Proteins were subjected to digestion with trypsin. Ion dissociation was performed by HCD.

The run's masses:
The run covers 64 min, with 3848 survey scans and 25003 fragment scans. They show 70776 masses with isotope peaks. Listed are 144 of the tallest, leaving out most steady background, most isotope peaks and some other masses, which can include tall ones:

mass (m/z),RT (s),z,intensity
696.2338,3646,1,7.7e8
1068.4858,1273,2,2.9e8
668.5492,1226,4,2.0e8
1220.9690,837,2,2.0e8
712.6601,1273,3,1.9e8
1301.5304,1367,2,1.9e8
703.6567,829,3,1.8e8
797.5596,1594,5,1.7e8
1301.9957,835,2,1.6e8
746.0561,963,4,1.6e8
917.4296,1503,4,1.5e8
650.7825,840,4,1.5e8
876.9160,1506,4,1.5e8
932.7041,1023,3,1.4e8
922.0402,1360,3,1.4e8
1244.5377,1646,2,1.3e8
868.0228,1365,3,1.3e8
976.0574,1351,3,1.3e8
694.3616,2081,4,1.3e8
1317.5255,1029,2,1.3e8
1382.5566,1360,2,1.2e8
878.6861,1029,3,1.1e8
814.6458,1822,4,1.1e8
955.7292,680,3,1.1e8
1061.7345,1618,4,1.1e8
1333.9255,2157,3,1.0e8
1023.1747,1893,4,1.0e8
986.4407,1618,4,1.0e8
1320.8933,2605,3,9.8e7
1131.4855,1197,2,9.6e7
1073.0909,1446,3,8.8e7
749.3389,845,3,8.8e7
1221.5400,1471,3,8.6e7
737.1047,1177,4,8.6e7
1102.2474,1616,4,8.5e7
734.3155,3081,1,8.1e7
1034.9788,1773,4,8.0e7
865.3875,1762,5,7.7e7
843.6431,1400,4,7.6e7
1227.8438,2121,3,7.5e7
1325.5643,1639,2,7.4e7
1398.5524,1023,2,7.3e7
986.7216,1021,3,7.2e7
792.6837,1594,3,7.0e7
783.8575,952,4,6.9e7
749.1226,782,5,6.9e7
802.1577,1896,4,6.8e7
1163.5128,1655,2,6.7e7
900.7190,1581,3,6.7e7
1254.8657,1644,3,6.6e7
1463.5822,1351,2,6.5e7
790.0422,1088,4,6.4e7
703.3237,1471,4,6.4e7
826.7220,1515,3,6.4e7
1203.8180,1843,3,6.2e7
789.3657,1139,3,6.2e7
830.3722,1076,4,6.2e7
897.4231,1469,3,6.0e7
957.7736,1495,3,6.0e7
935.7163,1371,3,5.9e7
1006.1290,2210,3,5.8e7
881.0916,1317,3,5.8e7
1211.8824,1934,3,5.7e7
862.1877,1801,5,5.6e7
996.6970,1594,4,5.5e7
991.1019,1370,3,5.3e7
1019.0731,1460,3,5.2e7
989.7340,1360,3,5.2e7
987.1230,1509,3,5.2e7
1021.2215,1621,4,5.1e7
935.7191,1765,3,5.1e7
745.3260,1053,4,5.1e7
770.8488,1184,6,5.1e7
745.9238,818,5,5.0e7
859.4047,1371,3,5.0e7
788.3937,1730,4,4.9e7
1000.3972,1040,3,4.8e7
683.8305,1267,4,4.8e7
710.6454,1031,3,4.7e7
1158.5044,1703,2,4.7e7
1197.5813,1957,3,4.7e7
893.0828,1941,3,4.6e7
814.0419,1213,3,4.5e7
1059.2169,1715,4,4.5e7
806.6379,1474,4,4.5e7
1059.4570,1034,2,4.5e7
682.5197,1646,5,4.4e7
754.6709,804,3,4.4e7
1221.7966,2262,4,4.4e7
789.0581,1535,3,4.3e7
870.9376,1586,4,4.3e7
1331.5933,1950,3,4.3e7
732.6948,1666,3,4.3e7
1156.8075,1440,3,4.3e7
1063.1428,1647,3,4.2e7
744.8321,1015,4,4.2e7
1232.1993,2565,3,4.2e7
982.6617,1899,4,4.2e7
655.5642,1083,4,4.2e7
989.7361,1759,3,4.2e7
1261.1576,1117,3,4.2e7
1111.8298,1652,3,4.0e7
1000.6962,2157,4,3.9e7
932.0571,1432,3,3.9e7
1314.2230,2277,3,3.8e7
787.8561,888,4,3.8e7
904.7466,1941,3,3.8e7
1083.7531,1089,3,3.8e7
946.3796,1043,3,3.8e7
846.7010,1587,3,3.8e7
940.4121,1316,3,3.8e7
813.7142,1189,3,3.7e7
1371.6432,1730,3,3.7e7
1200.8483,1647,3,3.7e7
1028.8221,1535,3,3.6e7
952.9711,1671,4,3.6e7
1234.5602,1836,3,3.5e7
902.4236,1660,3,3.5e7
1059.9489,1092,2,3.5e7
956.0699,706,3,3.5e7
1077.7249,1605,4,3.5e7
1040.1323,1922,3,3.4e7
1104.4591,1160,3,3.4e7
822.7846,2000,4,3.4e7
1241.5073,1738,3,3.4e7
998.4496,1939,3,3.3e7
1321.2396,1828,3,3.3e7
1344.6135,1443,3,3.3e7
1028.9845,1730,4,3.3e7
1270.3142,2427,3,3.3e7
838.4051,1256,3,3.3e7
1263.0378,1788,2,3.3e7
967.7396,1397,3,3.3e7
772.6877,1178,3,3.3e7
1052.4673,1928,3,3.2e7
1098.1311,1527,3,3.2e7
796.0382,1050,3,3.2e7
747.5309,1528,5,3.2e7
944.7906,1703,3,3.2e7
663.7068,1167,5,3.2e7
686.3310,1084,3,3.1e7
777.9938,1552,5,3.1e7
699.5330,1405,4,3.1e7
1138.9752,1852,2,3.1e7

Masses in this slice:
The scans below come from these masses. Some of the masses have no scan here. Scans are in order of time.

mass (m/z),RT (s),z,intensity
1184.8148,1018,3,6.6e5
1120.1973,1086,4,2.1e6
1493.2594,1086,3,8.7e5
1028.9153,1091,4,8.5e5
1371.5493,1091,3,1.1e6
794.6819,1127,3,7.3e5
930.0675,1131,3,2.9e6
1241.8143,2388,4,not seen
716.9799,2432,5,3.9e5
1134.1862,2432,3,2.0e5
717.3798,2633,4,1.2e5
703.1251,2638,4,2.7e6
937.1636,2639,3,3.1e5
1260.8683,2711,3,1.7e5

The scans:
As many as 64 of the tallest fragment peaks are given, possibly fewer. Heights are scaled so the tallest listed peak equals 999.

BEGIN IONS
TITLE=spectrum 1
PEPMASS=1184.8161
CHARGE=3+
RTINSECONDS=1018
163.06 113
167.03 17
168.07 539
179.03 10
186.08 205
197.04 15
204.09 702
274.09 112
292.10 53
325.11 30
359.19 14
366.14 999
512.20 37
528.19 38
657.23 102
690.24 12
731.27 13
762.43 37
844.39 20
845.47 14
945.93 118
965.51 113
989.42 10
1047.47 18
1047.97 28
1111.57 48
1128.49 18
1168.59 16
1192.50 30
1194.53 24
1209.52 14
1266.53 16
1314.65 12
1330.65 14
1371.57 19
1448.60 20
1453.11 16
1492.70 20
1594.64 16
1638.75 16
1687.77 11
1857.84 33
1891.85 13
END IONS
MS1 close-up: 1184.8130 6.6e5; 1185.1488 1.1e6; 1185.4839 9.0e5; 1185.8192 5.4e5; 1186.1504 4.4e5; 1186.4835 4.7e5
Marked peaks: no assignments
Candidates, best first: unknown

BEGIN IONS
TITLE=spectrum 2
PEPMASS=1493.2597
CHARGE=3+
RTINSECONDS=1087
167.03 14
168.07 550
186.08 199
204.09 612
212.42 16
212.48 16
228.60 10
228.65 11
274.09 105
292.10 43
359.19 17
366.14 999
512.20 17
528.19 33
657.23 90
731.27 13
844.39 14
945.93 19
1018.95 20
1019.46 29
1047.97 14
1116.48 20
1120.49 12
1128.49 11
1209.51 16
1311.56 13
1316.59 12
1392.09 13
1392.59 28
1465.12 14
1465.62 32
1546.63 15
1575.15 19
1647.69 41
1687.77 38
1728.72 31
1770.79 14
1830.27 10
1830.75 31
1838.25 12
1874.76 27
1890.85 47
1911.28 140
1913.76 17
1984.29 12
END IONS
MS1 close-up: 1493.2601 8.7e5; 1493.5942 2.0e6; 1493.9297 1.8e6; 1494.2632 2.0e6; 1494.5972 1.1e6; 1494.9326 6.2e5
Marked peaks: 366.14 (HexHexNAc), 204.09 (HexNAc), 168.07 (HexNAc-2H2O), 186.08 (HexNAc-H2O), 274.09 (NeuAc-H2O), 657.23 (HexHexNAcNeuAc), 1890.85 (Y1+), 292.10 (NeuAc), 1687.77 (Y0+), 528.19 (Hex2HexNAc), 1019.46 (Y1+Fuc++ isotope), 1116.48 (y10+), 1018.95 (Y1+Fuc++), 945.93 (Y1++), 359.19 (y3+), 512.20 (HexHexNAcFuc), 1209.51 (Y4++), 844.39 (Y0++), 1311.56 (b13-H2O+), 1316.59 (y12+), 1120.49 (Y2+Fuc++), 1128.49 (Y3++)
Candidates, best first:
  NASVSISHNSC[Carbamidomethyl]TAPDK + an N-glycan of composition HexNAc6Hex7Fuc1NeuAc1 (+2789.999 Da) (site open)	fairly high

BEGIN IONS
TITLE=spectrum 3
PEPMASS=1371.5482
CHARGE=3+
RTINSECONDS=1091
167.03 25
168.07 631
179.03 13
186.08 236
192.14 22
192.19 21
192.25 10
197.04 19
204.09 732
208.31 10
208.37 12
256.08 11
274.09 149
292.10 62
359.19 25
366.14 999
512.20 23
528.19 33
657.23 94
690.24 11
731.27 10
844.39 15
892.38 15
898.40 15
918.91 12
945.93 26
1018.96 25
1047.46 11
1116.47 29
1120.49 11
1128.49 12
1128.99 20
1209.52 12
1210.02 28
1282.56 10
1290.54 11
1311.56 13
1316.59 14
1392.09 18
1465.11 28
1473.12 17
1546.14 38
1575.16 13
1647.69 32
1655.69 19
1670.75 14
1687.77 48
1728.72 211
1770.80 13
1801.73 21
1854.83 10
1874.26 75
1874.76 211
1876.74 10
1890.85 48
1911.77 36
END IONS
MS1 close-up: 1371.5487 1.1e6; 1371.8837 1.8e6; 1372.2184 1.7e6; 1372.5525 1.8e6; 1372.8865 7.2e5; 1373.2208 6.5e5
Marked peaks: 366.14 (HexHexNAc), 204.09 (HexNAc), 168.07 (HexNAc-2H2O), 186.08 (HexNAc-H2O), 274.09 (NeuAc-H2O), 657.23 (HexHexNAcNeuAc), 292.10 (NeuAc), 1687.77 (Y0+), 1890.85 (Y1+), 528.19 (Hex2HexNAc), 1116.47 (y10+), 1210.02 (Y4++ isotope), 945.93 (Y1++), 1018.96 (Y1+Fuc++), 359.19 (y3+), 512.20 (HexHexNAcFuc), 1128.99 (Y3++ isotope), 844.39 (Y0++), 892.38 (y8+), 1316.59 (y12+), 1311.56 (b13-H2O+), 1128.49 (Y3++), 1209.52 (Y4++), 1047.46 (Y2++), 1120.49 (Y2+Fuc++), 1290.54 (Y5++)
Candidates, best first:
  NASVSISHNSC[Carbamidomethyl]TAPDK plus an N-glycan of composition HexNAc5Hex6Fuc1NeuAc1 (+2424.867 Da), site not determined	fairly high

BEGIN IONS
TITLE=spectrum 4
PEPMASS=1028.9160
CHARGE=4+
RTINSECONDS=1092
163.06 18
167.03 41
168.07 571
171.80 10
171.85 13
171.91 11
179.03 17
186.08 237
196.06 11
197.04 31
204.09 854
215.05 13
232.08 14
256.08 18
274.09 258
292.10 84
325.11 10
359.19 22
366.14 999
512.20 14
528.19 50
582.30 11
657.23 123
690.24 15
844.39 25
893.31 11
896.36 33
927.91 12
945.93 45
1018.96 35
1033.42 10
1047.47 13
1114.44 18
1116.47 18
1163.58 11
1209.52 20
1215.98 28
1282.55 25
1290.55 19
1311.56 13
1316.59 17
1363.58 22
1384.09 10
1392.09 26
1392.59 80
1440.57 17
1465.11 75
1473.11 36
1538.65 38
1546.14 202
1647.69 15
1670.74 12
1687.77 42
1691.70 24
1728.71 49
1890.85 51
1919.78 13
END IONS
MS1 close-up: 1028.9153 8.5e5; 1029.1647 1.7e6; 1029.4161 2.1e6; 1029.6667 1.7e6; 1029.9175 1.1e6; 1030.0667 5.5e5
Marked peaks: 366.14 (HexHexNAc), 204.09 (HexNAc), 168.07 (HexNAc-2H2O), 274.09 (NeuAc-H2O), 186.08 (HexNAc-H2O), 657.23 (HexHexNAcNeuAc), 292.10 (NeuAc), 1890.85 (Y1+), 528.19 (Hex2HexNAc), 945.93 (Y1++), 1687.77 (Y0+), 1018.96 (Y1+Fuc++), 844.39 (Y0++), 359.19 (y3+), 1209.52 (Y4++), 1290.55 (Y5++), 1116.47 (y10+), 1316.59 (y12+), 512.20 (HexHexNAcFuc), 1311.56 (b13-H2O+), 1047.47 (Y2++)
Candidates, best first:
  NASVSISHNSC[Carbamidomethyl]TAPDK with an N-glycan of composition HexNAc5Hex6Fuc1NeuAc1 (+2424.867 Da); the site is not settled	fairly high

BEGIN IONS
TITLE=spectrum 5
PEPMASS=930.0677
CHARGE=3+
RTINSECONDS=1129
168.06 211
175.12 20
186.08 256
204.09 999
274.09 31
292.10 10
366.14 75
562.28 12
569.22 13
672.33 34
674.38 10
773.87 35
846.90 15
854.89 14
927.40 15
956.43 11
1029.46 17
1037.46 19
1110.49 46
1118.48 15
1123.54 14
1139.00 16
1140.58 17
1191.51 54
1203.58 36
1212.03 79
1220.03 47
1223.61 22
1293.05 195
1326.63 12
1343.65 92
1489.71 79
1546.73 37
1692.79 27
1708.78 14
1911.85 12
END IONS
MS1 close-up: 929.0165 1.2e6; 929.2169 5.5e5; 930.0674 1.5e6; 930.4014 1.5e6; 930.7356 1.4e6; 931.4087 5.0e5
Marked peaks: 204.09 (HexNAc), 186.08 (HexNAc-H2O), 168.06 (HexNAc-2H2O), 1343.65 (Y1+), 1489.71 (Y1+Fuc+), 366.14 (HexHexNAc), 1546.73 (Y2+), 773.87 (Y2++), 672.33 (Y1++), 1692.79 (Y2+Fuc+), 175.12 (y1+), 1140.58 (Y0+), 846.90 (Y2+Fuc++), 1708.78 (Y3+), 854.89 (Y3++), 674.38 (y6+)
Candidates, best first:
  NNHTASILDR with an N-glycan of about 1648 Da, composition not settled	fairly high

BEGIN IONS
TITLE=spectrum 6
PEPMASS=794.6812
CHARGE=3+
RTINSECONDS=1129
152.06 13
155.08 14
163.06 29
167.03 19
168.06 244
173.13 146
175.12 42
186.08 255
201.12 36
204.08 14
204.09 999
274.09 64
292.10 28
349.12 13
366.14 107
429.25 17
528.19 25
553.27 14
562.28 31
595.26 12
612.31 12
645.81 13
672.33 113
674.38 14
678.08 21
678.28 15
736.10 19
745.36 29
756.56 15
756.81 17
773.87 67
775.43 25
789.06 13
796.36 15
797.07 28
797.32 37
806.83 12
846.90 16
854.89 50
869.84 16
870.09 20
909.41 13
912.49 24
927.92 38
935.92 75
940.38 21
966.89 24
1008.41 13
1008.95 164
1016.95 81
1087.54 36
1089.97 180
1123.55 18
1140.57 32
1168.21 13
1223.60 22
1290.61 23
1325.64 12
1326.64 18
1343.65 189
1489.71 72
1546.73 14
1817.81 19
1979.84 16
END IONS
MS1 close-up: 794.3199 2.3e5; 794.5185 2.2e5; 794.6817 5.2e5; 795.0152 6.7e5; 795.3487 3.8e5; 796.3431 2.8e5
Marked peaks: 204.09 (HexNAc), 186.08 (HexNAc-H2O), 168.06 (HexNAc-2H2O), 1343.65 (Y1+), 173.13 (int(SI-CO)), 672.33 (Y1++), 366.14 (HexHexNAc), 1016.95 (Y5++), 935.92 (Y4++), 1489.71 (Y1+Fuc+), 773.87 (Y2++), 854.89 (Y3++), 175.12 (y1+), 201.12 (int(SI)), 1140.57 (Y0+), 745.36 (Y1+Fuc++), 775.43 (y7+), 528.19 (Hex2HexNAc), 912.49 (y8+), 846.90 (Y2+Fuc++), 1546.73 (Y2+), 674.38 (y6+), 349.12 (b3-NH3+)
Candidates, best first:
  NNHTASILDR plus an N-glycan near 1241 Da; its composition is open	fairly high

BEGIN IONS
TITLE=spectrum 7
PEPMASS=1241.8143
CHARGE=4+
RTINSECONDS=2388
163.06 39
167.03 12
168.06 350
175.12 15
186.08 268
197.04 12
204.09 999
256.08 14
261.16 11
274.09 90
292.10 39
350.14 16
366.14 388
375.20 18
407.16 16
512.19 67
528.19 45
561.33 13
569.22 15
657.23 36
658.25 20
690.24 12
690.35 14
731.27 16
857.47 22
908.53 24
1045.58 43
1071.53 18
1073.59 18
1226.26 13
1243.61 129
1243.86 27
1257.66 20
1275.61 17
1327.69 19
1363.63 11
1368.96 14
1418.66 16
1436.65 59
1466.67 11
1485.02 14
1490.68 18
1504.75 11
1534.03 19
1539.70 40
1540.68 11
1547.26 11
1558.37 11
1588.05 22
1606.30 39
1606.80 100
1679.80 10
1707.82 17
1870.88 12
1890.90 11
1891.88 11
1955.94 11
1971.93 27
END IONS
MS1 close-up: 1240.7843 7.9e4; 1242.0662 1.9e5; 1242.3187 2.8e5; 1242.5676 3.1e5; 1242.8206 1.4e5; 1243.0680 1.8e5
Marked peaks: 204.09 (HexNAc), 366.14 (HexHexNAc), 168.06 (HexNAc-2H2O), 186.08 (HexNAc-H2O), 1606.80 (Y1++ isotope), 512.19 (HexHexNAcFuc), 528.19 (Hex2HexNAc), 1045.58 (y9+), 1606.30 (Y1++), 908.53 (y8+), 1257.66 (y11+), 375.20 (b3+), 1707.82 (Y2++), 350.14 (int(PDH)), 175.12 (y1+), 561.33 (y5+), 261.16 (b2+), 1504.75 (Y0++)
Candidates, best first:
  FINFFVGNTINSSYFPDHPLHSISVR, glycosylated (about 1956 Da of glycan, composition uncertain)	fairly high

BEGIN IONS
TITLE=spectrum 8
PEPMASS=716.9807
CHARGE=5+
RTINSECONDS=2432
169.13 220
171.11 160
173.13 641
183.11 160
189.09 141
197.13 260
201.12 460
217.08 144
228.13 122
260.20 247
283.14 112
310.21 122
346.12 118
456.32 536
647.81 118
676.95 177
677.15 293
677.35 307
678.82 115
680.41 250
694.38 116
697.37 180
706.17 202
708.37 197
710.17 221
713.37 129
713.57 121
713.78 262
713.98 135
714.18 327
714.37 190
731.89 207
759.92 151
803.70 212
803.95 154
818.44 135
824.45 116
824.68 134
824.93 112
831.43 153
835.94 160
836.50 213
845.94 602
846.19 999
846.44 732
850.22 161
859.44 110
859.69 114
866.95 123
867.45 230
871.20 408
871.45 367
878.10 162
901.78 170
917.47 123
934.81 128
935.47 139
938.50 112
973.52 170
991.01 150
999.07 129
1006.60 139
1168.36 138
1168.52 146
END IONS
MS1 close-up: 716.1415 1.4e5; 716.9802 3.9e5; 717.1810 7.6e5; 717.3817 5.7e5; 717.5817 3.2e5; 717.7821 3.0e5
Marked peaks: 173.13 (a2+), 456.32 (y4+), 201.12 (b2+), 714.18 (p-NH3^5 3rd isotope), 677.35 (y30^5 2nd isotope), 677.15 (y30^5 isotope), 713.78 (p-NH3^5 isotope), 680.41 (y6+), 260.20 (y2+), 836.50 (y8+), 676.95 (y30^5), 878.10 (b23+++), 183.11 (b2-H2O+), 1006.60 (y10+), 713.98 (p-NH3^5 2nd isotope), 999.07 (y19++), 934.81 (b25+++), 228.13 (int(GLG)), 310.21 (int(PVL)), 713.57 (p-NH3^5), 346.12 (int(SEE))
Candidates, best first:
  VTSEELHYFVQNHFTSARMALIGLGVSHPVLK	fairly high

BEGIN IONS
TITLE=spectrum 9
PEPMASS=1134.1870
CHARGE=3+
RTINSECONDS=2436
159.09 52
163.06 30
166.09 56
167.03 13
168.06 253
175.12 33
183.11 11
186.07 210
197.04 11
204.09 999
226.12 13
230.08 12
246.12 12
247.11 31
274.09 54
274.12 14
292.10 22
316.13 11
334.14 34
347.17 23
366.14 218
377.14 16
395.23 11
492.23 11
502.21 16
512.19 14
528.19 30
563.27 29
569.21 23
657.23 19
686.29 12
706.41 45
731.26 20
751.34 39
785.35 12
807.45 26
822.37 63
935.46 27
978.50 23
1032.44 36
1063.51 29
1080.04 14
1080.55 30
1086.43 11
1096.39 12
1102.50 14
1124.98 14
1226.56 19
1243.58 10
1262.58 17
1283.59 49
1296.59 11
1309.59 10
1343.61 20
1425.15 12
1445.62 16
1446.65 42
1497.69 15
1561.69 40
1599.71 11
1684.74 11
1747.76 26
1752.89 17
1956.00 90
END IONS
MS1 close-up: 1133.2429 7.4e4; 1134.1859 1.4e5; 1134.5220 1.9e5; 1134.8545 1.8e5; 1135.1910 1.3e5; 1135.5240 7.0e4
Marked peaks: 204.09 (HexNAc), 168.06 (HexNAc-2H2O), 366.14 (HexHexNAc), 186.07 (HexNAc-H2O), 1956.00 (Y1+), 159.09 (imm. W), 706.41 (y6+), 528.19 (Hex2HexNAc), 1080.55 (Y2++ isotope), 807.45 (y7+), 347.17 (b3+), 978.50 (Y1++), 1080.04 (Y2++), 512.19 (HexHexNAcFuc), 274.12 (int(WS)), 246.12 (int(WS-CO)), 395.23 (y3+)
Candidates, best first:
  AFQLWSNVTPLTFTK, glycosylated (about 1648 Da of glycan, composition uncertain)	fairly high

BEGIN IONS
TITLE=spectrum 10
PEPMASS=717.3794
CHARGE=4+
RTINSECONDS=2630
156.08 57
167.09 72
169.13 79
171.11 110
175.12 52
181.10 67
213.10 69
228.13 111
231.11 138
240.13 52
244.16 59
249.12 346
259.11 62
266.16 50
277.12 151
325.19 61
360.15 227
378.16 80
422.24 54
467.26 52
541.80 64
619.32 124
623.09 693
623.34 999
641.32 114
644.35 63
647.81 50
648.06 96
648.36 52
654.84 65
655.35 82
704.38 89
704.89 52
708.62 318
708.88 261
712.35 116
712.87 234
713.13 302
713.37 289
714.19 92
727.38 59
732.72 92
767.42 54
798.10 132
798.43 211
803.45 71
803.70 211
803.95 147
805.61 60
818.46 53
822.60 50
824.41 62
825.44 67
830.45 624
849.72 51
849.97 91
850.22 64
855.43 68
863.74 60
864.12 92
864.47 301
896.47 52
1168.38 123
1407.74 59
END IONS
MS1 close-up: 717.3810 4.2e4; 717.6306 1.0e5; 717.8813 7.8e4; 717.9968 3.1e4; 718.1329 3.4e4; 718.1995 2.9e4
Marked peaks: 623.34 (y23++++ isotope), 623.09 (y23++++), 830.45 (y23+++), 249.12 (a2+), 713.13 (p-NH3++++), 713.37 (p-NH3++++ isotope), 712.87 (p-H2O++++), 360.15 (b3-H2O+), 798.43 (y22+++ isotope), 277.12 (b2+), 798.10 (y22+++), 619.32 (y11++), 712.35 (y5+), 641.32 (y4+), 228.13 (int(VAG)), 864.12 (y24+++), 732.72 (y20+++), 704.38 (y13++), 655.35 (y12++ isotope), 378.16 (b3+), 213.10 (y1+), 825.44 (y6+), 654.84 (y12++), 259.11 (b2-H2O+), 325.19 (int(PVQ)), 1407.74 (y13+), 422.24 (int(PPVQ)), 467.26 (int(PVQAA)), 896.47 (y7+)
Candidates, best first:
  EFTPPVQAAYQKVVAGVANALAHKYH[Carbamidomethyl]	very low
  EFTPPVQAAYQKVVAGVANALAH[Carbamidomethyl]KYH	very low
  EFTPPVQAAYQKVVAGVANALAHK[Carbamidomethyl]YH	very low

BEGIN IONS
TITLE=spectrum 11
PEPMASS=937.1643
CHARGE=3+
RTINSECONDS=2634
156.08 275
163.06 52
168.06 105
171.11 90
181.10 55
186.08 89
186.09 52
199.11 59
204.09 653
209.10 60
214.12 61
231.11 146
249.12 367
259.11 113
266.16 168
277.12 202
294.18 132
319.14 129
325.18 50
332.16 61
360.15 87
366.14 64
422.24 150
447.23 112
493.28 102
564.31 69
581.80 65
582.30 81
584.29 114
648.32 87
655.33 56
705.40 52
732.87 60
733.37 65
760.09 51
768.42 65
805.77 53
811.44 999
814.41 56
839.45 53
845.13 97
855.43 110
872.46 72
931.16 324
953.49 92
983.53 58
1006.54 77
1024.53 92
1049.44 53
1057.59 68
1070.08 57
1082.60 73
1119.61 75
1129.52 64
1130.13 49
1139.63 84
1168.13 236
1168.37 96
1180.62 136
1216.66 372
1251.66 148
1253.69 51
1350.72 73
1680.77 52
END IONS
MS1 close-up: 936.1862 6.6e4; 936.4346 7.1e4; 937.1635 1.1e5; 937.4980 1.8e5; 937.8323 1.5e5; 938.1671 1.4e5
Marked peaks: 811.44 (y23+++), 1216.66 (y23++), 249.12 (a2+), 931.16 (p-H2O+++), 156.08 (y1+), 1168.13 (y22++), 277.12 (b2+), 266.16 (int(HK)), 422.24 (int(PPVQ)), 1251.66 (y12+), 1180.62 (y11+), 294.18 (int(PPV)), 319.14 (y2+), 584.29 (y4+), 259.11 (b2-H2O+), 447.23 (y3+), 493.28 (int(PPVQA)), 845.13 (y24+++), 953.49 (y8+), 1024.53 (y9+), 171.11 (int(VA)), 360.15 (b3-H2O+), 582.30 (y11-NH3++), 1119.61 (y21++), 1350.72 (y13+), 564.31 (int(PPVQAA)), 768.42 (y6+), 209.10 (int(AH)), 199.11 (int(TP)), 1070.08 (y20++), 655.33 (y5+), 181.10 (int(TP-H2O)), 839.45 (y7+), 186.09 (int(AN)), 325.18 (int(PVQ))
Candidates, best first:
  EFTPPVQAAYQKVVAGVANALAHKYH	high

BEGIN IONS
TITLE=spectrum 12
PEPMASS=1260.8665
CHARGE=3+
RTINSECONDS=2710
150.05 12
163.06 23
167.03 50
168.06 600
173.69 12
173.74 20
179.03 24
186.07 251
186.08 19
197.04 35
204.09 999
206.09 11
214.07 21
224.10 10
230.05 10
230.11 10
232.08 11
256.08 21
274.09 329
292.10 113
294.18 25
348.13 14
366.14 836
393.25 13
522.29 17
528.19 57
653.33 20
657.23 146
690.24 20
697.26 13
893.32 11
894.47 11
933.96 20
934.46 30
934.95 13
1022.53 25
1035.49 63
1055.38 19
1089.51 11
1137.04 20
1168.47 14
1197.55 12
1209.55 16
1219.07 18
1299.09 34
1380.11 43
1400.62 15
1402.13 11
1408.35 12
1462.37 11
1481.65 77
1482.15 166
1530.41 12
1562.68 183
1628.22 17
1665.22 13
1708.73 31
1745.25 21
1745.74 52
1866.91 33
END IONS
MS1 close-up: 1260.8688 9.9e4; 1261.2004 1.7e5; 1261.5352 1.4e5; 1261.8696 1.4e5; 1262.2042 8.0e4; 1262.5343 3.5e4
Marked peaks: 204.09 (HexNAc), 366.14 (HexHexNAc), 168.06 (HexNAc-2H2O), 274.09 (NeuAc-H2O), 186.07 (HexNAc-H2O), 657.23 (HexHexNAcNeuAc), 292.10 (NeuAc), 1035.49 (Y1++), 528.19 (Hex2HexNAc), 1380.11 (Y5++), 1299.09 (Y4++), 1866.91 (Y0+), 934.46 (Y0++ isotope), 1022.53 (y8+), 294.18 (y2+), 933.96 (Y0++), 1137.04 (Y2++), 653.33 (y5+), 522.29 (y4+), 393.25 (y3+), 1197.55 (b11-NH3+), 894.47 (y7+)
Candidates, best first:
  LGAC[Carbamidomethyl]N[Glycan:HexNAc4Hex5NeuAc1]DTLQQLMEVFK	fairly high

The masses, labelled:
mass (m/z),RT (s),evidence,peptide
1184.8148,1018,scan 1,unknown
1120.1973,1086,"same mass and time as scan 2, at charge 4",NASVSISHNSC[Carbamidomethyl]TAPDK with an N-glycan of composition HexNAc6Hex7Fuc1NeuAc1 (+2789.999 Da); the site is not settled
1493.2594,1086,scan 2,"NASVSISHNSC[Carbamidomethyl]TAPDK and an N-glycan of composition HexNAc6Hex7Fuc1NeuAc1 (+2789.999 Da), position not fixed by the fragments"
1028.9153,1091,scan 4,"NASVSISHNSC[Carbamidomethyl]TAPDK and an N-glycan of composition HexNAc5Hex6Fuc1NeuAc1 (+2424.867 Da), position not fixed by the fragments"
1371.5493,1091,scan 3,NASVSISHNSC[Carbamidomethyl]TAPDK with an N-glycan of composition HexNAc5Hex6Fuc1NeuAc1 (+2424.867 Da); the site is not settled
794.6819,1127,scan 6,"NNHTASILDR, glycosylated (about 1241 Da of glycan, composition uncertain)"
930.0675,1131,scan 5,NNHTASILDR plus an N-glycan near 1648 Da; its composition is open
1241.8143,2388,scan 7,"FINFFVGNTINSSYFPDHPLHSISVR with an N-glycan of about 1956 Da, composition not settled"
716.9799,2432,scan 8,VTSEELHYFVQNHFTSARMALIGLGVSHPVLK
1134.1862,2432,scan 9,AFQLWSNVTPLTFTK carrying about 1648 Da of N-glycan of unsettled composition
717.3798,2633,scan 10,EFTPPVQAAYQKVVAGVANALAHKYH[Carbamidomethyl] (only a guess)
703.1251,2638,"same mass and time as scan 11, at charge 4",EFTPPVQAAYQKVVAGVANALAHKYH
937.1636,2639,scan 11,EFTPPVQAAYQKVVAGVANALAHKYH
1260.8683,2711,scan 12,LGAC[Carbamidomethyl]N[Glycan:HexNAc4Hex5NeuAc1]DTLQQLMEVFK